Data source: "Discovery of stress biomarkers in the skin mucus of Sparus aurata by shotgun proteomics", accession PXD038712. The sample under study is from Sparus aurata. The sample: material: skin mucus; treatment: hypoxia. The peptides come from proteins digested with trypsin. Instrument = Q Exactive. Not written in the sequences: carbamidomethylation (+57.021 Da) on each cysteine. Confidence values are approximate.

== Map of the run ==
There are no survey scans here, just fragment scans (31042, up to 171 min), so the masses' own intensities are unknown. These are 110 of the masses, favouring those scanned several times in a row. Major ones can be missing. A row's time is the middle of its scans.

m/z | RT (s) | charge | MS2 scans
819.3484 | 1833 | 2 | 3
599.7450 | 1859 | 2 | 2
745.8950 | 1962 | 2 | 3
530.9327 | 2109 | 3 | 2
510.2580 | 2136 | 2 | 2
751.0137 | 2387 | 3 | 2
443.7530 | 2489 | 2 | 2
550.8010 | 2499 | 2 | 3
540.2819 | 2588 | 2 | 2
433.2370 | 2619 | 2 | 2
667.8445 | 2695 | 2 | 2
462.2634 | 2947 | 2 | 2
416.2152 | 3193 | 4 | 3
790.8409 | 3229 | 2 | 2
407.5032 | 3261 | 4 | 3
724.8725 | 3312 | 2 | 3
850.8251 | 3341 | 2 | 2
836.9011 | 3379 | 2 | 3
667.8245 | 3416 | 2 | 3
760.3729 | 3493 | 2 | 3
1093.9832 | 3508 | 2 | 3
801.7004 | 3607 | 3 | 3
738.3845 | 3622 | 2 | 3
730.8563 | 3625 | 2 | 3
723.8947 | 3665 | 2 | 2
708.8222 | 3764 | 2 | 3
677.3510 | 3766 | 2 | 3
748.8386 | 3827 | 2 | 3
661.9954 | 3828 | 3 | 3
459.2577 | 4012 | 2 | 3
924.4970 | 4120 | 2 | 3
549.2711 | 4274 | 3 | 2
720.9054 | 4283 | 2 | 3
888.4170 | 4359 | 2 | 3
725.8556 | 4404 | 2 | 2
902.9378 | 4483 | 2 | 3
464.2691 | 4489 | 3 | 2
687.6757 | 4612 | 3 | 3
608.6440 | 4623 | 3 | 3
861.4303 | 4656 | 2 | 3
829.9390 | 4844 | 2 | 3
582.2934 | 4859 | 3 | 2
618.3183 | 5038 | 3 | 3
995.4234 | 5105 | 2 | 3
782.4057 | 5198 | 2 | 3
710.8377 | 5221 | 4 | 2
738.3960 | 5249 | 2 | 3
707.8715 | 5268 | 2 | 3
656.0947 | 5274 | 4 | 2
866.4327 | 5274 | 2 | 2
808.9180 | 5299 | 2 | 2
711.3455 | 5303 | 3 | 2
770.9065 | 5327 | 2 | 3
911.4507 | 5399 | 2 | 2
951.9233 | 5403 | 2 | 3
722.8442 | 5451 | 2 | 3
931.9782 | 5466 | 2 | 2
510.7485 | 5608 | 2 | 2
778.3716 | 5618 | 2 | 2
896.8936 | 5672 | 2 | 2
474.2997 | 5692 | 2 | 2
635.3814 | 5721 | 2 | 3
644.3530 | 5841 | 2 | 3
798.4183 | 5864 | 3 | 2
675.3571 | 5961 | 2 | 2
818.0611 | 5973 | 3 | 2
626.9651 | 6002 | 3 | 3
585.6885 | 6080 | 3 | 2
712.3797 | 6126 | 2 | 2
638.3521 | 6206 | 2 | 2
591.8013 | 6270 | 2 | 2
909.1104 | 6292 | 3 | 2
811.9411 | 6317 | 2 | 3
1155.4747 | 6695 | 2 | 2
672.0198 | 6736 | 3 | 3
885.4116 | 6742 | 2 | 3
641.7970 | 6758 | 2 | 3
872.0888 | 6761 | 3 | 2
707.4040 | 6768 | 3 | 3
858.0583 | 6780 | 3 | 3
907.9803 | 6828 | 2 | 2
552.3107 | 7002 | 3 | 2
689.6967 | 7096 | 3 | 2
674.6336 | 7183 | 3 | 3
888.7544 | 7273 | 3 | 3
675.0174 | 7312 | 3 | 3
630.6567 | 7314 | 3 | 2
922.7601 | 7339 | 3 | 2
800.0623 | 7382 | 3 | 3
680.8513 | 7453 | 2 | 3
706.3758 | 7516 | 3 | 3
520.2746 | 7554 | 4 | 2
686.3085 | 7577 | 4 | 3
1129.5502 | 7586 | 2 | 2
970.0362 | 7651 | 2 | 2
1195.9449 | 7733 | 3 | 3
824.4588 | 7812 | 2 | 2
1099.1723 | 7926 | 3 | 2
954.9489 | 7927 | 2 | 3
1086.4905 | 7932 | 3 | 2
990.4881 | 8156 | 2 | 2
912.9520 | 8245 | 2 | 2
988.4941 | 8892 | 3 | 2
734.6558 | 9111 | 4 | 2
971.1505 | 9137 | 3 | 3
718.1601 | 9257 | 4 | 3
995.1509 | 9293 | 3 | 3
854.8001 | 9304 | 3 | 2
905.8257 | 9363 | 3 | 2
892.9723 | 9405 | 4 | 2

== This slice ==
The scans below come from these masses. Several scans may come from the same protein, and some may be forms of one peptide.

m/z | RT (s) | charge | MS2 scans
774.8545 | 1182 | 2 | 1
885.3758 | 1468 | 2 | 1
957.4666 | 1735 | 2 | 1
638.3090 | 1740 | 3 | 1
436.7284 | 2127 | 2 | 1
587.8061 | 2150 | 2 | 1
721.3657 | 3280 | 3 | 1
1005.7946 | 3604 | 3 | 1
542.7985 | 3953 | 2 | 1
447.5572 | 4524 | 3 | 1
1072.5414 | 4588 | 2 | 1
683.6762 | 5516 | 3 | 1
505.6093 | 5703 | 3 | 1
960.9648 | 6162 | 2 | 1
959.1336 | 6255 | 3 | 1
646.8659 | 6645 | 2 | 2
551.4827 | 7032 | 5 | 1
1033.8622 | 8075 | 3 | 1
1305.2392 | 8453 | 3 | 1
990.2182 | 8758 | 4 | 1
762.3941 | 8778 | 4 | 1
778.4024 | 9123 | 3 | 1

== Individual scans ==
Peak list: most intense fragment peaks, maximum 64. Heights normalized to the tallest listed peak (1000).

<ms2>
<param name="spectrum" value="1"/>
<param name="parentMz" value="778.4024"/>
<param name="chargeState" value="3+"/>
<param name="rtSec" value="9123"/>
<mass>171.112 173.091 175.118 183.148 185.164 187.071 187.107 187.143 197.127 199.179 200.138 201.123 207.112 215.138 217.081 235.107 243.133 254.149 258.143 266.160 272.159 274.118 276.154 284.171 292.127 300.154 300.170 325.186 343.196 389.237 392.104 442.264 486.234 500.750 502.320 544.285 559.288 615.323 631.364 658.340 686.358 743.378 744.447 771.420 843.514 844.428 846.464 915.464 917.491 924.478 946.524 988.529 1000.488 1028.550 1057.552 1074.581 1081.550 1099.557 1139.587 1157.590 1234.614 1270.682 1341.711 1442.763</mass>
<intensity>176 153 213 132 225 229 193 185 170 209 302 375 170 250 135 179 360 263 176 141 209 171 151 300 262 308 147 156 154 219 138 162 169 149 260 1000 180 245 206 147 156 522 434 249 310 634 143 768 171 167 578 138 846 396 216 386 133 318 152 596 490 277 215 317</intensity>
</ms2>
Candidate: no confident match

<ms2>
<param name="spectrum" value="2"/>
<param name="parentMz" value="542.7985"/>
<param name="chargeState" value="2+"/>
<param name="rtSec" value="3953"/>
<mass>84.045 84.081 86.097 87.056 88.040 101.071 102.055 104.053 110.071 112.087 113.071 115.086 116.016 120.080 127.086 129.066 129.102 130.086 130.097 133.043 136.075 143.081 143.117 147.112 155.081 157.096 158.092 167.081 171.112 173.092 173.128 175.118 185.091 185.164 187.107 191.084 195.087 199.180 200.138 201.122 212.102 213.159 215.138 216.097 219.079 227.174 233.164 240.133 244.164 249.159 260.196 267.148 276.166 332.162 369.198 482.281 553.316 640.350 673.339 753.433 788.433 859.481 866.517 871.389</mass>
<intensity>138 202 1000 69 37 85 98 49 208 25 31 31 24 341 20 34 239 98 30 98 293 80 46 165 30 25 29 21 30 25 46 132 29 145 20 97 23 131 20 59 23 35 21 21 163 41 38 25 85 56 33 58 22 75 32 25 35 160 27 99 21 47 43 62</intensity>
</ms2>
Candidate: SMLLSAIGHR
How sure: confident
From: ATP-binding cassette sub-family F member 2 (ABCF2, A0A671YEQ8)
Annotated peaks: 175.118 y1, 369.198 y3, 482.281 y4, 553.316 y5, 640.350 y6, 753.433 y7, 866.517 y8, 219.079 b2, 332.162 b3, 158.092 y1-NH3, 191.084 a2, 86.097 Imm-L/I, 104.053 Imm-M, 110.071 Imm-H, 112.087 Imm-R-NH3

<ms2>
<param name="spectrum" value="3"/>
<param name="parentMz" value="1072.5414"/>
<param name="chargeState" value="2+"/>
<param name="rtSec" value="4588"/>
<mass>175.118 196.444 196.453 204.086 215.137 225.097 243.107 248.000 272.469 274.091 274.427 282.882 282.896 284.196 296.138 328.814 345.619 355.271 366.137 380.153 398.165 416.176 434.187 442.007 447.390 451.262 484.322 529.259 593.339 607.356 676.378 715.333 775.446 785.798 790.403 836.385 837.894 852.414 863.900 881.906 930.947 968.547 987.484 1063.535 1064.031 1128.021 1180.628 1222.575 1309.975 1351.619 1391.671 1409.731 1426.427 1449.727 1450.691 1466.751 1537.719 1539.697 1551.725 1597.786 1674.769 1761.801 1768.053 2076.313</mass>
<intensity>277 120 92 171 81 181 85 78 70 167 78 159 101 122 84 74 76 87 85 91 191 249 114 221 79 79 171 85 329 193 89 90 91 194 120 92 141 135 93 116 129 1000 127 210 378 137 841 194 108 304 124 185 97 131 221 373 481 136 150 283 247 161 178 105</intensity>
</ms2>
Candidate: LGLVSHSVEQNQSGDAAYLR
How sure: confident
From: AU RNA binding protein/enoyl-CoA hydratase (AUH, A0A671Y2S1)
Annotated peaks: 175.118 y1, 451.262 y3, 593.339 y5, 852.414 y8, 1222.575 y11, 1351.619 y12, 1450.691 y13, 1537.719 y14, 1674.769 y15, 837.894 y15++, 1761.801 y16, 930.947 y17++, 987.484 y18++, 284.196 b3, 607.356 b6, 1551.725 b15, 676.378 b7-H2O, 775.446 b8-H2O, 1063.535 precursor-H2O++, 1064.031 precursor-NH3++

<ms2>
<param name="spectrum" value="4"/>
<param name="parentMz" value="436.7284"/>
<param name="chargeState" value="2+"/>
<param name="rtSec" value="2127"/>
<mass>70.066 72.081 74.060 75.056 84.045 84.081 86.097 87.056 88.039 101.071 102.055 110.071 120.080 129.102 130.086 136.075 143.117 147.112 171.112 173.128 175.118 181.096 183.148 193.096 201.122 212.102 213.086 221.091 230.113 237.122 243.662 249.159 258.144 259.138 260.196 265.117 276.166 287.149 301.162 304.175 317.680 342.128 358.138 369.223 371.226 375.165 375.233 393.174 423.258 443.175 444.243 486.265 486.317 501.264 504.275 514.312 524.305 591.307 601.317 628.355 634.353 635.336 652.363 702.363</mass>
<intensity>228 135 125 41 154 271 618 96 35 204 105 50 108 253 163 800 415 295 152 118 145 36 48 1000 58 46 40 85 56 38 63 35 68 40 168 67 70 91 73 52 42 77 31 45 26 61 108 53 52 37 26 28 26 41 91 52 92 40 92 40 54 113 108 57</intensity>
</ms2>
Candidate: GYQTYIK
How sure: confident
From: Translationally-controlled tumor protein homolog (TPT1, A0A671WRH3)
Annotated peaks: 147.112 y1, 260.196 y2, 423.258 y3, 524.305 y4, 652.363 y5, 221.091 b2, 129.102 y1-H2O, 130.086 y1-NH3, 634.353 y5-H2O, 635.336 y5-NH3, 317.680 y5-H2O++, 193.096 a2, 212.102 int. QT-H2O, 230.113 int. QT, 237.122 int. TY-CO, 265.117 int. TY, 375.165 int. YQT-H2O, 393.174 int. YQT, 74.060 Imm-T, 84.045 Imm-Q-NH3, 84.081 Imm-K-NH3, 86.097 Imm-L/I, 101.071 Imm-Q, 136.075 Imm-Y
Further peaks fit a co-eluting peptide: FRPLNSSEVTR (3+), giving 175.118 y1, 276.166 y2, 304.175 b2, 375.233 y3, 504.275 y4, 514.312 b4, 591.307 y5, 628.355 b5

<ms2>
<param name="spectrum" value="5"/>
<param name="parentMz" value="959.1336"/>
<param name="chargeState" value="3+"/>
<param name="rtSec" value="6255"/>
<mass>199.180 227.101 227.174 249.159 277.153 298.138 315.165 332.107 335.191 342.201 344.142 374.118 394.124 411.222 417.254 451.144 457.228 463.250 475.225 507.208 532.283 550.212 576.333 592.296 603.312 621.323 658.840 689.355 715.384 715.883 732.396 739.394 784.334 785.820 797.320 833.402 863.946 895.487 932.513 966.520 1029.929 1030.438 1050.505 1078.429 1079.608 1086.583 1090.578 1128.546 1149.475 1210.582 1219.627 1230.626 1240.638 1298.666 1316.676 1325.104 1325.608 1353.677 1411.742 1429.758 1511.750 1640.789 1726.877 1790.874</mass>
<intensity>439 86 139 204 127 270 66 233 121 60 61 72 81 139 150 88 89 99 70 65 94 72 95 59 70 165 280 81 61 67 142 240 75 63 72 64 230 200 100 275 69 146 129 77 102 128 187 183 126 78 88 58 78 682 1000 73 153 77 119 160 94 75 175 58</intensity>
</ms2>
Candidate: LIDDYGVDEEPAELPEGTSLTVDNKR
How sure: confident
From: Purine rich element binding protein A (PURA, A0A671YEV4)
Annotated peaks: 417.254 y3, 532.283 y4, 732.396 y6, 932.513 y8, 1090.578 y10, 1219.627 y11, 1316.676 y12, 658.840 y12++, 1429.758 y13, 715.384 y13++, 1726.877 y16, 863.946 y16++, 1050.505 y19++, 1128.546 y21++, 1325.104 y24++, 227.174 b2, 342.201 b3, 457.228 b4, 1149.475 b10, 1298.666 y12-H2O, 1411.742 y13-H2O, 199.180 a2, 227.101 int. EP, 298.138 int. EPA, 344.142 int. IDD, 374.118 int. DEE, 394.124 int. DDY, 411.222 int. PAEL, 451.144 int. DDYG, 507.208 int. IDDY, 715.883 y13++ isotope, 1325.608 y24++ isotope

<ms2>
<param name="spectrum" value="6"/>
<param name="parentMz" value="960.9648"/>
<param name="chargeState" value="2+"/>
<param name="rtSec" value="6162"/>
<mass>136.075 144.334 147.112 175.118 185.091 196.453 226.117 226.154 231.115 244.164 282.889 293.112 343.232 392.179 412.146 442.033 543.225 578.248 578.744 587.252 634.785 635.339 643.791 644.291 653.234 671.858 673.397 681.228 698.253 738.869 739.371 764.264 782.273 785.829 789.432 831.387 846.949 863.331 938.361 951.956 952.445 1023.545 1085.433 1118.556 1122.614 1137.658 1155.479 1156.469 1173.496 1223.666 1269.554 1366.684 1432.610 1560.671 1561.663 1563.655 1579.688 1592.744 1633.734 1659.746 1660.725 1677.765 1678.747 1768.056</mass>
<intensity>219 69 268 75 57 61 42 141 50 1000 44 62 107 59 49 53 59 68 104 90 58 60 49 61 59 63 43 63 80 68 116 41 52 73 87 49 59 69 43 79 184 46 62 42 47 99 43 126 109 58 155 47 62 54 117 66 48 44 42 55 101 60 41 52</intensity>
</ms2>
Candidate: QGEDMHTVGFAIYEVPK
How sure: confident
From: calpain-2 (U5YQL7)
Annotated peaks: 147.112 y1, 244.164 y2, 343.232 y3, 635.339 y5, 1023.545 y9, 1122.614 y10, 1223.666 y11, 698.253 b6, 1173.496 b11, 587.252 b11++, 643.791 b12++, 1677.765 b15, 226.154 y2-H2O, 671.858 y12-H2O++, 412.146 b4-H2O, 681.228 b6-NH3, 782.273 b7-NH3, 938.361 b9-NH3, 1085.433 b10-NH3, 543.225 b10-NH3++, 1155.479 b11-H2O, 1156.469 b11-NH3, 578.248 b11-H2O++, 578.744 b11-NH3++, 1269.554 b12-NH3, 634.785 b12-H2O++, 1432.610 b13-NH3, 1560.671 b14-H2O, 1561.663 b14-NH3, 1659.746 b15-H2O, 1660.725 b15-NH3, 951.956 precursor-H2O++, 952.445 precursor-NH3++, 293.112 int. YE, 392.179 int. YEV, 136.075 Imm-Y, 644.291 b12++ isotope

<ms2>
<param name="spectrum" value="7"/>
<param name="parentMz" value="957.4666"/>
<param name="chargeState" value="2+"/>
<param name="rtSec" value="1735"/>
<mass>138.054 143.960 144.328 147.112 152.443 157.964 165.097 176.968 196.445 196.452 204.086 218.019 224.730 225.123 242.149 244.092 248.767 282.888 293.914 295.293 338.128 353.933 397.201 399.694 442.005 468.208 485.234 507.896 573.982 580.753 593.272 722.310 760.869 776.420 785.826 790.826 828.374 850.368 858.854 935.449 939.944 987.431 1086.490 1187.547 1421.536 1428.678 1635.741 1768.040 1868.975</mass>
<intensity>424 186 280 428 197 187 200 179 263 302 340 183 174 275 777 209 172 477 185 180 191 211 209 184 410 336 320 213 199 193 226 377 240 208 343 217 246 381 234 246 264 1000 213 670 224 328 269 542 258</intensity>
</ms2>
Candidate: LQQDLQTVHQENNSMK via the M+1 peak
How sure: confident
From: E3 ubiquitin protein ligase (RNF20, A0A671WVH7)
Annotated peaks: 147.112 y1, 593.272 y5, 722.310 y6, 850.368 y7, 987.431 y8, 1086.490 y9, 1187.547 y10, 1428.678 y12, 242.149 b2, 485.234 b4, 1635.741 b14, 225.123 b2-NH3, 468.208 b4-NH3

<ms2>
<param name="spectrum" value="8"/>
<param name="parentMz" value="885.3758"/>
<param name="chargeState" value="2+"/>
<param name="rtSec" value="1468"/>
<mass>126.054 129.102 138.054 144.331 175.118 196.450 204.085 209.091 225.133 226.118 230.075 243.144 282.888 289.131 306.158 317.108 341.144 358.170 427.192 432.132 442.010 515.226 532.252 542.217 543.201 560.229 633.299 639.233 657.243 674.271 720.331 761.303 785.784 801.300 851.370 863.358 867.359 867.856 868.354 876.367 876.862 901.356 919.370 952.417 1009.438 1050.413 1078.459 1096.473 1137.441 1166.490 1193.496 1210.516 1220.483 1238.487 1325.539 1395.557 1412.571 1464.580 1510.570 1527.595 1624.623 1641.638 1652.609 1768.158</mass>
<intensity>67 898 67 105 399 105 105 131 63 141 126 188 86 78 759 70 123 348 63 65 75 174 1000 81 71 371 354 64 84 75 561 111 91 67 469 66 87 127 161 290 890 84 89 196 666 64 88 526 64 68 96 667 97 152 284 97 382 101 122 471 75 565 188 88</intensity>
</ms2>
Candidate: KNDSDNSGTMSTPEMR
How sure: confident
From: calpain-2 (U5YQL7)
Annotated peaks: 175.118 y1, 306.158 y2, 532.252 y4, 633.299 y5, 720.331 y6, 851.370 y7, 952.417 y8, 1009.438 y9, 1096.473 y10, 1210.516 y11, 1325.539 y12, 1412.571 y13, 1527.595 y14, 1641.638 y15, 243.144 b2, 358.170 b3, 560.229 b5, 674.271 b6, 761.303 b7, 919.370 b9, 1050.413 b10, 1137.441 b11, 1238.487 b12, 1464.580 b14, 289.131 y2-NH3, 515.226 y4-NH3, 1078.459 y10-H2O, 1193.496 y11-NH3, 1510.570 y14-NH3, 1624.623 y15-NH3, 225.133 b2-H2O, 226.118 b2-NH3, 341.144 b3-NH3, 427.192 b4-H2O, 542.217 b5-H2O, 543.201 b5-NH3, 657.243 b6-NH3, 801.300 b8-NH3, 901.356 b9-H2O, 1220.483 b12-H2O, 876.367 precursor-H2O++, 876.862 precursor-NH3++, 230.075 int. ND, 317.108 int. NDS, 432.132 int. NDSD

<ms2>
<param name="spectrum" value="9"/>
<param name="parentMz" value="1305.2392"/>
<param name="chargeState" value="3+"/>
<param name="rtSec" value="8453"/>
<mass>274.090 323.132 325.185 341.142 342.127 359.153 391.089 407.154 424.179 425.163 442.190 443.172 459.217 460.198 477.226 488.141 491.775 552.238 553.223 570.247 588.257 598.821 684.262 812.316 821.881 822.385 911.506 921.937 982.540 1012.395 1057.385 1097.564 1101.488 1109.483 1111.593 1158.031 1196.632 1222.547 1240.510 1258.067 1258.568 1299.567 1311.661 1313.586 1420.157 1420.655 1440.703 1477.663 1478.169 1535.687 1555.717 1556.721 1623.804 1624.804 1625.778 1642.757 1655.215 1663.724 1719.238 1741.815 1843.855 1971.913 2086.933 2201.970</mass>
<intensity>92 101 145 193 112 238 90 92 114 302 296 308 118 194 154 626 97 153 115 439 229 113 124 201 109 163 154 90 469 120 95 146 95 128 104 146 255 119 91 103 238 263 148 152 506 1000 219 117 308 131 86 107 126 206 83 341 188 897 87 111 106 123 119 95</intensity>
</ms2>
Candidate: QTETQPCDDPVQAELDDETVSDEDVDAGFRGLFSK
How sure: confident
From: calpain-2 (U5YQL7)
Annotated peaks: 911.506 y8, 982.540 y9, 491.775 y9++, 1097.564 y10, 1196.632 y11, 598.821 y11++, 1311.661 y12, 1440.703 y13, 1555.717 y14, 1642.757 y15, 821.881 y15++, 1741.815 y16, 921.937 y17++, 1971.913 y18, 2086.933 y19, 2201.970 y20, 1101.488 y20++, 1158.031 y21++, 1222.547 y22++, 1258.067 y23++, 1420.157 y26++, 1477.663 y27++, 1663.724 y30++, 359.153 b3, 460.198 b4, 588.257 b5, 1313.586 y24-NH3++, 1655.215 y30-NH3++, 1719.238 y31-NH3++, 341.142 b3-H2O, 342.127 b3-NH3, 442.190 b4-H2O, 443.172 b4-NH3, 570.247 b5-H2O, 1057.385 b9-H2O, 1299.567 precursor-NH3+++, 325.185 int. PVQ, 391.089 int. CDD, 488.141 int. PCDD, 684.262 int. PCDDPV, 822.385 y15++ isotope, 1258.568 y23++ isotope, 1420.655 y26++ isotope, 1478.169 y27++ isotope, 1556.721 y14 isotope

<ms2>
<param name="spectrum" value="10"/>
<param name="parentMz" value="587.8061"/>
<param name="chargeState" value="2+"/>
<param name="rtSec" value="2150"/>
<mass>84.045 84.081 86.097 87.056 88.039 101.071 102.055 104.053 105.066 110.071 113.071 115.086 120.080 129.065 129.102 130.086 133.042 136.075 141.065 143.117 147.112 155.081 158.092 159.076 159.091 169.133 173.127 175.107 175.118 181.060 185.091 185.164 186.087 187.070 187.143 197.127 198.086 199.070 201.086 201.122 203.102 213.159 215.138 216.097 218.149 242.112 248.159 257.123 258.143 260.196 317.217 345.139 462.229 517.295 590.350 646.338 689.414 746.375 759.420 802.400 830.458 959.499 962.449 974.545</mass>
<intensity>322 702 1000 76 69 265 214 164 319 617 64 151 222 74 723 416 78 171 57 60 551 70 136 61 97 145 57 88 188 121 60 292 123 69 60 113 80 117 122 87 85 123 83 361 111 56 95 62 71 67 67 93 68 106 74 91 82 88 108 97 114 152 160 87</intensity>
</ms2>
Candidate: SQEALEAEVAK
How sure: probable
From: Uveal autoantigen with coiled-coil domains and ankyrin repeats (UACA, A0A671TN14)
Annotated peaks: 147.112 y1, 218.149 y2, 317.217 y3, 517.295 y5, 646.338 y6, 759.420 y7, 830.458 y8, 959.499 y9, 216.097 b2, 345.139 b3, 129.102 y1-H2O, 130.086 y1-NH3, 201.122 y2-NH3, 198.086 b2-H2O, 199.070 b2-NH3, 84.045 Imm-E-H2O, 84.081 Imm-K-NH3, 86.097 Imm-L/I, 101.071 Imm-Q, 102.055 Imm-E

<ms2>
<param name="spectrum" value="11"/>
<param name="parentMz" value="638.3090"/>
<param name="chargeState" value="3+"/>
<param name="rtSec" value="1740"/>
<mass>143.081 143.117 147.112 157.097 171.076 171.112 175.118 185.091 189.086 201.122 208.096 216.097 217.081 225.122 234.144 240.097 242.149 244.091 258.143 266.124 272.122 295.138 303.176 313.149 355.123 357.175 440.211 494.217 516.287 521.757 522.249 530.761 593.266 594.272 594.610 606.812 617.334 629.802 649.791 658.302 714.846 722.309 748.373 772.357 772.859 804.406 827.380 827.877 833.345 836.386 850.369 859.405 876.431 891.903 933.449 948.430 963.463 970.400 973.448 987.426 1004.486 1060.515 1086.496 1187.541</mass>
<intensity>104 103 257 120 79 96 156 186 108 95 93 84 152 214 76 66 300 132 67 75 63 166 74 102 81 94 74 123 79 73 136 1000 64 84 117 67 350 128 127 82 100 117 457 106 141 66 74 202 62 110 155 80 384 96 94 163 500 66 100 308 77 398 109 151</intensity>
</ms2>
Candidate: LQQDLQTVHQENNSMK
How sure: confident
From: E3 ubiquitin protein ligase (RNF20, A0A671WVH7)
Annotated peaks: 147.112 y1, 593.266 y5, 722.309 y6, 850.369 y7, 987.426 y8, 494.217 y8++, 1086.496 y9, 1187.541 y10, 594.272 y10++, 658.302 y11++, 714.846 y12++, 772.357 y13++, 836.386 y14++, 242.149 b2, 833.345 y7-NH3, 970.400 y8-NH3, 649.791 y11-NH3++, 827.380 y14-H2O++, 827.877 y14-NH3++, 891.903 y15-NH3++, 225.122 b2-NH3, 357.175 int. QDL, 772.859 y13++ isotope

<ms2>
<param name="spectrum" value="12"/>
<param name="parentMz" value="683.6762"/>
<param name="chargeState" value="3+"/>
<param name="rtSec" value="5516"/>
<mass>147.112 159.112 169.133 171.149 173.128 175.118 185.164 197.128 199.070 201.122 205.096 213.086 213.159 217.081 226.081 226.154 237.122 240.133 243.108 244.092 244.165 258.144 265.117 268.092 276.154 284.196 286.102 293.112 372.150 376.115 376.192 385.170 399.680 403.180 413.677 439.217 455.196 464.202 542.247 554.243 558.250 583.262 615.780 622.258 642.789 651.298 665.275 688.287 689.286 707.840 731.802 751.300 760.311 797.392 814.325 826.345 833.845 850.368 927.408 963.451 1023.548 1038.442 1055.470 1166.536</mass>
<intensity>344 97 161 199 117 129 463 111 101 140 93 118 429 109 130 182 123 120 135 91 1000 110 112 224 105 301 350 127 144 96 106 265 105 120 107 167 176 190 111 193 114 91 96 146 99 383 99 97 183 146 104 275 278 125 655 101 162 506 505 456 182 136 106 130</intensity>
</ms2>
Compared with scan 6, the neutral mass is about 128.09 Da heavier. Recurring here: that scan's y1, y2 and y9. Shifted by that mass, divided by the ion's charge: scan 6's b6 to 826.345 (b7 here), b11++ to 651.298 (b12++ here), b12++ to 707.840 (b13++ here).
Candidate: KQGEDMHTVGFAIYEVPK
How sure: confident
From: calpain-2 (U5YQL7)
Annotated peaks: 147.112 y1, 244.165 y2, 1023.548 y9, 558.250 b5, 689.286 b6, 826.345 b7, 413.677 b7++, 464.202 b8++, 542.247 b10++, 615.780 b11++, 651.298 b12++, 707.840 b13++, 226.154 y2-H2O, 240.133 b2-NH3, 455.196 b8-H2O++, 642.789 b12-NH3++, 258.144 int. TVG, 376.115 int. EDM
Further peaks fit a co-eluting peptide: VLAVNQENEQLMEDYEK (3+), giving 213.159 b2, 276.154 y2, 284.196 b3, 439.217 y3, 554.243 y4, 814.325 y6, 927.408 y7, 1055.470 y8

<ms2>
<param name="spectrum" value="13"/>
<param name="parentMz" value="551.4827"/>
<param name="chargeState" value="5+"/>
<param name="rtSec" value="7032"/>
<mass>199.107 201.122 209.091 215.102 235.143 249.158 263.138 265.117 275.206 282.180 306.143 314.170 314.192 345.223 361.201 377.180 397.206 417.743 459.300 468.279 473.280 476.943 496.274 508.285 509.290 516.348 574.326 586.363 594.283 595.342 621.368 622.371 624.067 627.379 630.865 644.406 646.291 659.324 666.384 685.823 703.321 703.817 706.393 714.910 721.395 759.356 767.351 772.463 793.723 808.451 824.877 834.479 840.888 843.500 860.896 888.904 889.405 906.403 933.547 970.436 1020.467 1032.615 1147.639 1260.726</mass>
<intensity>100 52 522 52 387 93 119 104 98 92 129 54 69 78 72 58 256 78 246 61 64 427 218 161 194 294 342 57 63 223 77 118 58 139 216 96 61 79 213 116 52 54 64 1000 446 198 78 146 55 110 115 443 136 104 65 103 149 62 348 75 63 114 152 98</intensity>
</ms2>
Candidate: VYLEEHHPDRVQEFMAGAQGALKK
How sure: probable
From: Translationally-controlled tumor protein homolog (TPT1, A0A671WRH3)
Annotated peaks: 275.206 y2, 516.348 y5, 644.406 y6, 772.463 y8, 843.500 y9, 263.138 b2, 627.379 y6-NH3, 314.192 y6-NH3++, 377.180 b6-H2O++, 235.143 a2
Further peaks fit a co-eluting peptide: EPPALDVVIFDGVRK (3+), giving 459.300 y4, 574.326 y5, 721.395 y6, 834.479 y7, 933.547 y8, 1032.615 y9, 1147.639 y10, 1260.726 y11

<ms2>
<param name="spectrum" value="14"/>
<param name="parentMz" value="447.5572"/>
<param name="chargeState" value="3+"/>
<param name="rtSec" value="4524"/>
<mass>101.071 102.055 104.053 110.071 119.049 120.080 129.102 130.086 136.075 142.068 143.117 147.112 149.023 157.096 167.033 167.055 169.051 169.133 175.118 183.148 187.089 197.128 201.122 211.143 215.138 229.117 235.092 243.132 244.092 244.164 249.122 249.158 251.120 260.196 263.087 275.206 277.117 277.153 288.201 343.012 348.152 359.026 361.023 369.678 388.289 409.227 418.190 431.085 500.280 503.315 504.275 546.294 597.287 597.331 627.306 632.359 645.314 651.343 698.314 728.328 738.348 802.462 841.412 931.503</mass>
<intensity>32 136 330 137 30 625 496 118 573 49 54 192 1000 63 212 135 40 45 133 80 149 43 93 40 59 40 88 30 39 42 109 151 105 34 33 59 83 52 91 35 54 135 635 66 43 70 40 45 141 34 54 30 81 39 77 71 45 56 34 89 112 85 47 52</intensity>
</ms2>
Candidate: MMFEAVEDIKK
How sure: confident
From: AU RNA binding protein/enoyl-CoA hydratase (AUH, A0A671Y2S1)
Annotated peaks: 147.112 y1, 275.206 y2, 388.289 y3, 503.315 y4, 632.359 y5, 802.462 y7, 931.503 y8, 263.087 b2, 129.102 y1-H2O, 130.086 y1-NH3, 235.092 a2, 348.152 int. FEA, 102.055 Imm-E, 104.053 Imm-M, 120.080 Imm-F

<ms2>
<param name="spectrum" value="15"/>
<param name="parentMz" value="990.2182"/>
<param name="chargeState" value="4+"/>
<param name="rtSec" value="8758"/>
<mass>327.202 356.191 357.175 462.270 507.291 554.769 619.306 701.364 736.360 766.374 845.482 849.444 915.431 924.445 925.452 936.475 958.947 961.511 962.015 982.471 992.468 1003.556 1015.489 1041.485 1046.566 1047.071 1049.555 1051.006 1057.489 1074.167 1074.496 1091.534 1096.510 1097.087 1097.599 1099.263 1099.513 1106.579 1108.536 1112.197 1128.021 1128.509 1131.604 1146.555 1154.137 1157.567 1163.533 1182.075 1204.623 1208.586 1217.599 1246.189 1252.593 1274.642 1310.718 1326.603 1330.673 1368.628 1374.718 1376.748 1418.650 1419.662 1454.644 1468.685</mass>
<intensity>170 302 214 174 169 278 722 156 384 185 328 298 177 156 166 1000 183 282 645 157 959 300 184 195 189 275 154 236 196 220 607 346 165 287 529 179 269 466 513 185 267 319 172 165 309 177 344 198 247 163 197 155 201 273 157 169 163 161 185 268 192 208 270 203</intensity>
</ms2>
Candidate: DRGQTGEAANSFLATLASSSSEEMEAELLERVESSQK
How sure: possible
From: E3 ubiquitin protein ligase (RNF20, A0A671WVH7), if the peptide is right
Annotated peaks: 1128.021 y20++, 1163.533 y21++, 1418.650 b14, 1419.662 b14 isotope

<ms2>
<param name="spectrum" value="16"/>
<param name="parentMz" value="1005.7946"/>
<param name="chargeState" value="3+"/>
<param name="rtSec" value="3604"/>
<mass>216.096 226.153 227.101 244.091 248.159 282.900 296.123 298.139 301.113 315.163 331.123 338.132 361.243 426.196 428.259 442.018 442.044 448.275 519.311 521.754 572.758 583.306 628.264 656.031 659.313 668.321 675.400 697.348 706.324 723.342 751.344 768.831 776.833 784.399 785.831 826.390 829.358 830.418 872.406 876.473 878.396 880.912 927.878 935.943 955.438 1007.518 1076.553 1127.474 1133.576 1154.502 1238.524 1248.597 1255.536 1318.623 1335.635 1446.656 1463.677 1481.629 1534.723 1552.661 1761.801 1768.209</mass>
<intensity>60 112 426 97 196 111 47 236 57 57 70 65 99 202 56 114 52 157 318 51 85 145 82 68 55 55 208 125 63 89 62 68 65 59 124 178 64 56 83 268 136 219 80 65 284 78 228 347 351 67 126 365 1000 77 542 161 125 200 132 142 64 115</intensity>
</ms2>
Candidate: KPDELNEEGDQPEAQSN[Deamidated]GAESNGVASLTK
How sure: confident
From: ATP-binding cassette sub-family F member 2 (ABCF2, A0A671YEQ8)
Annotated peaks: 248.159 y2, 361.243 y3, 448.275 y4, 519.311 y5, 675.400 y7, 876.473 y9, 1076.553 y11, 1133.576 y12, 1248.597 y13, 1335.635 y14, 668.321 y14++, 1463.677 y15, 1534.723 y16, 880.912 y18++, 226.153 b2, 583.306 b5, 697.348 b6, 826.390 b7, 955.438 b8, 1127.474 b10, 1255.536 b11, 628.264 b11++, 1481.629 b13, 1552.661 b14, 776.833 b14++, 659.313 y14-H2O++, 1446.656 y15-NH3, 723.342 y15-H2O++, 872.406 y18-NH3++, 935.943 y19-H2O++, 227.101 b4-NH3++, 1238.524 b11-NH3, 216.096 int. QS, 244.091 int. NE, 298.139 int. PEA, 301.113 int. GDQ, 315.163 int. GVAS, 331.123 int. QSN[Deamidated], 426.196 int. QPEA

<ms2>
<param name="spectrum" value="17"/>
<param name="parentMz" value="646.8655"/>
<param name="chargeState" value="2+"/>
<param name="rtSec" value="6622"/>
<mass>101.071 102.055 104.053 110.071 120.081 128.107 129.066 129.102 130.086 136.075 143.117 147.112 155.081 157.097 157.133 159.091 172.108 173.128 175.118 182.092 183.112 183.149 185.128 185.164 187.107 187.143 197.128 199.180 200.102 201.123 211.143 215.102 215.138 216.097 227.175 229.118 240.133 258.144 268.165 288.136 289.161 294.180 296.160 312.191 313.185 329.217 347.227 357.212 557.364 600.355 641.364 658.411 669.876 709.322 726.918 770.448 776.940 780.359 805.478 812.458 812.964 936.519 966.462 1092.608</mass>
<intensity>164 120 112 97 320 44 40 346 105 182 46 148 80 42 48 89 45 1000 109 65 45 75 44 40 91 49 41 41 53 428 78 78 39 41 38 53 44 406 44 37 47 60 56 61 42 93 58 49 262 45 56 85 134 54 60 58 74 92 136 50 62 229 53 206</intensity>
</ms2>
Candidate: TVGVMFTPLTVK
How sure: confident
From: Eukaryotic translation initiation factor 3 subunit F (EIF3F, A0A671UPF0)
Annotated peaks: 147.112 y1, 347.227 y3, 557.364 y5, 658.411 y6, 805.478 y7, 936.519 y8, 1092.608 y10, 201.123 b2, 258.144 b3, 357.212 b4, 129.102 y1-H2O, 130.086 y1-NH3, 329.217 y3-H2O, 183.112 b2-H2O, 240.133 b3-H2O, 173.128 a2, 157.097 int. VG, 183.149 int. PL-CO, 187.143 int. LT-CO, 197.128 int. LT-H2O, 211.143 int. PL, 215.138 int. LT, 288.136 int. GVM, 294.180 int. TPL-H2O, 312.191 int. TPL, 104.053 Imm-M, 120.081 Imm-F

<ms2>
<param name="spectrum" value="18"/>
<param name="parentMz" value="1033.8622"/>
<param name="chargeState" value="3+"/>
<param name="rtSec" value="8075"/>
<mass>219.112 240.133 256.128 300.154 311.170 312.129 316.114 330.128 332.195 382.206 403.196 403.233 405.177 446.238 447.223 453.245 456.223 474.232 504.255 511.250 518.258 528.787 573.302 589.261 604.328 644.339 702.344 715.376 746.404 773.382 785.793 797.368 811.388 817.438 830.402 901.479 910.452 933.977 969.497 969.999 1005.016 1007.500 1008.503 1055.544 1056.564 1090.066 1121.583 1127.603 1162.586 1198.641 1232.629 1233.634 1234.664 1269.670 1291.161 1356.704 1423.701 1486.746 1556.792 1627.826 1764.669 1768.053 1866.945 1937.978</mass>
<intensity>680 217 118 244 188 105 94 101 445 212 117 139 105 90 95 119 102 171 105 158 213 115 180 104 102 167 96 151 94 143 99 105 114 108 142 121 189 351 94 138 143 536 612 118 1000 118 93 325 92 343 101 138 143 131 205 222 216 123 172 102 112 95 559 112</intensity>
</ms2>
Candidate: no confident match

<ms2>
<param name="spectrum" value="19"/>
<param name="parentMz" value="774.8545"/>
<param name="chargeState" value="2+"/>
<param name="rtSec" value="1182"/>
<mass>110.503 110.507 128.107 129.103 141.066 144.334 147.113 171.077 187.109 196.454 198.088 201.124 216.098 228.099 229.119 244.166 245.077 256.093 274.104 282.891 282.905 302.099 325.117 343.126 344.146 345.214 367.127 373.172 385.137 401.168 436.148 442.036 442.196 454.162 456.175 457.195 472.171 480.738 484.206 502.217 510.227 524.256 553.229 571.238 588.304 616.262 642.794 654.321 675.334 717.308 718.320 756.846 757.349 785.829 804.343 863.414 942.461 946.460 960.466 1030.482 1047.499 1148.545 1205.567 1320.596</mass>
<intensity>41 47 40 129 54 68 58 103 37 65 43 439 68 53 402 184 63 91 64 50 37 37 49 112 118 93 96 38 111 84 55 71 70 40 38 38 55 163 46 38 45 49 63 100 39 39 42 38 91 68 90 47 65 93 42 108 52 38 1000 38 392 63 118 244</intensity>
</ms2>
Candidate: VEDGTSPSTSNETPK
How sure: confident
From: Myristoylated alanine-rich C-kinase substrate (marcksa, A0A671UES0)
Annotated peaks: 147.113 y1, 244.166 y2, 345.214 y3, 588.304 y5, 675.334 y6, 863.414 y8, 960.466 y9, 480.738 y9++, 1047.499 y10, 524.256 y10++, 1148.545 y11, 1205.567 y12, 1320.596 y13, 229.119 b2, 344.146 b3, 401.168 b4, 502.217 b5, 129.103 y1-H2O, 942.461 y9-H2O, 484.206 b5-H2O, 571.238 b6-H2O, 201.124 a2, 373.172 a4, 245.077 int. ED, 256.093 int. DGT-H2O, 274.104 int. DGT, 302.099 int. EDG, 442.196 int. NETP, 616.262 int. PSTSNE

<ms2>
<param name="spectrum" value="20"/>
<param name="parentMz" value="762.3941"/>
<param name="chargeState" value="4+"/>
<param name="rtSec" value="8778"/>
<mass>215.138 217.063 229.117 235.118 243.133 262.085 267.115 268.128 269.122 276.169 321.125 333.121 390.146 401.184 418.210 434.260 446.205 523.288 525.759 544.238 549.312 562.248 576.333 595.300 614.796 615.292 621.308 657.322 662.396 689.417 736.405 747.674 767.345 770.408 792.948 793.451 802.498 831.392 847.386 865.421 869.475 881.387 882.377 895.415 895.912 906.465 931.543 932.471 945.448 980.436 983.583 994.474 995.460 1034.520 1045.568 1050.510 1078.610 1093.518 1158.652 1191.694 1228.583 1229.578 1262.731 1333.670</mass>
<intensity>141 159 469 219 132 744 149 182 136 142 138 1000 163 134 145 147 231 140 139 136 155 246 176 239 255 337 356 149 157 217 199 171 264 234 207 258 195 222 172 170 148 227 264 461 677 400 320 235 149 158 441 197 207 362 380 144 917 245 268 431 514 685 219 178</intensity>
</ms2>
Candidate: FKLPPGEYLIVPSTFEPHLNGDFCIR
How sure: probable
From: calpain-2 (U5YQL7)
Annotated peaks: 595.300 y4, 767.345 y6, 881.387 y7, 994.474 y8, 1228.583 y10, 614.796 y10++, 895.415 y15++, 276.169 b2, 1045.568 b9, 523.288 b9++, 1158.652 b10, 615.292 y10++ isotope, 895.912 y15++ isotope, 1229.578 y10 isotope

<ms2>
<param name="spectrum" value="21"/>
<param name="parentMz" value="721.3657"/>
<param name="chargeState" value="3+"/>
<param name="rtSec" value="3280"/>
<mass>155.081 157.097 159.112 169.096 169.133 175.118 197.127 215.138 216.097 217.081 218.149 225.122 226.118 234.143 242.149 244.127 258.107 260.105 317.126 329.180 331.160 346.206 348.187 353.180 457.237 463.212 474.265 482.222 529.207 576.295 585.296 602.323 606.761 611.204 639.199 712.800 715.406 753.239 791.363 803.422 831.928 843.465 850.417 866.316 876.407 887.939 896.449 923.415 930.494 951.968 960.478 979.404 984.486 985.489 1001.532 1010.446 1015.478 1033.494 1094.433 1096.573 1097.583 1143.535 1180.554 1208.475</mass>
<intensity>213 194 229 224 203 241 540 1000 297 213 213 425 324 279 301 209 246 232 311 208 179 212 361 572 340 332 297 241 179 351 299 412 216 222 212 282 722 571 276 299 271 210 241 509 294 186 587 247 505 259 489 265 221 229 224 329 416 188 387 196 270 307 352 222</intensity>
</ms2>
Candidate: ELQEYRVDQASQLQQQAK
How sure: confident
From: Uveal autoantigen with coiled-coil domains and ankyrin repeats (UACA, A0A671TN14)
Annotated peaks: 218.149 y2, 346.206 y3, 474.265 y4, 602.323 y5, 715.406 y6, 843.465 y7, 930.494 y8, 1001.532 y9, 831.928 y14++, 896.449 y15++, 960.478 y16++, 1033.494 b8, 329.180 y3-NH3, 457.237 y4-NH3, 585.296 y5-NH3, 887.939 y15-NH3++, 951.968 y16-NH3++, 225.122 b2-H2O, 353.180 b3-H2O, 482.222 b4-H2O, 1015.478 b8-H2O, 1143.535 b9-H2O, 215.138 a2, 216.097 int. SQ, 242.149 int. LQ, 258.107 int. QE

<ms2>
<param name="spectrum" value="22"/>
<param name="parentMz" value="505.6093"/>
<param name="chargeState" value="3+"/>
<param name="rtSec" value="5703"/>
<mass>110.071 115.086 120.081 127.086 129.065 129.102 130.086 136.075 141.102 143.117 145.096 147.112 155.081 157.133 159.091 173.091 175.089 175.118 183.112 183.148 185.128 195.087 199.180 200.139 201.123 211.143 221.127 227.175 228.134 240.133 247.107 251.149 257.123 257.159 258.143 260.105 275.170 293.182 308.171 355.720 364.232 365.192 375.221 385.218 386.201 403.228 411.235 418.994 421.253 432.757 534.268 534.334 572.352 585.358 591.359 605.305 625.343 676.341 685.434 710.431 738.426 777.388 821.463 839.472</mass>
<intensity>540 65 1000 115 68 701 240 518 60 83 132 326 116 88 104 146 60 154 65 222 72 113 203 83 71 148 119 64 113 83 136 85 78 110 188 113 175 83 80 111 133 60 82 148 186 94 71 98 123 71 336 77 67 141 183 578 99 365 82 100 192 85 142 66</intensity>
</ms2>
Candidate: ILHGLGFTAAMQQK
How sure: confident
From: ATP-binding cassette sub-family F member 2 (ABCF2, A0A671YEQ8)
Annotated peaks: 147.112 y1, 275.170 y2, 403.228 y3, 534.268 y4, 605.305 y5, 676.341 y6, 777.388 y7, 227.175 b2, 364.232 b3, 421.253 b4, 534.334 b5, 591.359 b6, 738.426 b7, 839.472 b8, 129.102 y1-H2O, 130.086 y1-NH3, 257.159 y2-H2O, 258.143 y2-NH3, 385.218 y3-H2O, 386.201 y3-NH3, 821.463 b8-H2O, 411.235 b8-H2O++, 199.180 a2, 710.431 a7, 145.096 int. TA-CO, 155.081 int. TA-H2O, 173.091 int. TA, 195.087 int. HG, 228.134 int. GLG, 251.149 int. LH, 257.123 int. QQ, 260.105 int. MQ, 308.171 int. LHG, 365.192 int. HGLG, 110.071 Imm-H, 120.081 Imm-F

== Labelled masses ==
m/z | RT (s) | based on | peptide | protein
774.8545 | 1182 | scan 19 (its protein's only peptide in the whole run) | VEDGTSPSTSNETPK | marcksa (rests on one peptide)
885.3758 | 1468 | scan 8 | KNDSDNSGTMSTPEMR | calpain-2 (U5YQL7)
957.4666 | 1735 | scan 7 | LQQDLQTVHQENNSMK via the M+1 peak | RNF20
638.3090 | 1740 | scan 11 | LQQDLQTVHQENNSMK | RNF20
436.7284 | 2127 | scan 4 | GYQTYIK | TPT1
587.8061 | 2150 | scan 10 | SQEALEAEVAK | UACA
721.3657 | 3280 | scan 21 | ELQEYRVDQASQLQQQAK | UACA
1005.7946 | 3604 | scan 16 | KPDELNEEGDQPEAQSN[Deamidated]GAESNGVASLTK | ABCF2
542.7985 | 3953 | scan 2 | SMLLSAIGHR | ABCF2
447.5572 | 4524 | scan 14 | MMFEAVEDIKK | AUH
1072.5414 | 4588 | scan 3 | LGLVSHSVEQNQSGDAAYLR | AUH
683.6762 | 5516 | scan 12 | KQGEDMHTVGFAIYEVPK | calpain-2 (U5YQL7)
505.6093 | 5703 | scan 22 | ILHGLGFTAAMQQK | ABCF2
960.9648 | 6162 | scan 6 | QGEDMHTVGFAIYEVPK | calpain-2 (U5YQL7)
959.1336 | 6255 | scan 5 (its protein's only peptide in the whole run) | LIDDYGVDEEPAELPEGTSLTVDNKR | PURA (rests on one peptide)
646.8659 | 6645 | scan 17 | TVGVMFTPLTVK | EIF3F
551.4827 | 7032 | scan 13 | VYLEEHHPDRVQEFMAGAQGALKK | TPT1
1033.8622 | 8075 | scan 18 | unassigned | -
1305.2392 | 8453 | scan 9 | QTETQPCDDPVQAELDDETVSDEDVDAGFRGLFSK | calpain-2 (U5YQL7)
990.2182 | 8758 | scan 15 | DRGQTGEAANSFLATLASSSSEEMEAELLERVESSQK (uncertain) | RNF20, if the peptide is right
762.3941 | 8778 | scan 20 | FKLPPGEYLIVPSTFEPHLNGDFCIR | calpain-2 (U5YQL7)
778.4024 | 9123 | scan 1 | unassigned | -

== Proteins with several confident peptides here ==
- Scans 2, 16 and 22: 3 peptides of ATP-binding cassette sub-family F member 2 (ABCF2, A0A671YEQ8). These scans cover residues 85-113, 180-189 and 266-279 of its 671 residues.
- Scans 3 and 14: 2 peptides of AU RNA binding protein/enoyl-CoA hydratase (AUH, A0A671Y2S1). These scans cover residues 100-110 and 241-260 of its 329 residues.
- Scans 4 and 13: 2 peptides of Translationally-controlled tumor protein homolog (TPT1, A0A671WRH3). These scans cover residues 85-91 and 99-122 of its 170 residues.
- Scans 6, 8, 9, 12 and 20: 5 peptides of calpain-2 (U5YQL7). These scans cover residues 418-435, 472-497, 503-537 and 610-625 of its 697 residues.
- Scans 10 and 21: 2 peptides of Uveal autoantigen with coiled-coil domains and ankyrin repeats (UACA, A0A671TN14). These scans cover residues 1145-1173 of its 1409 residues.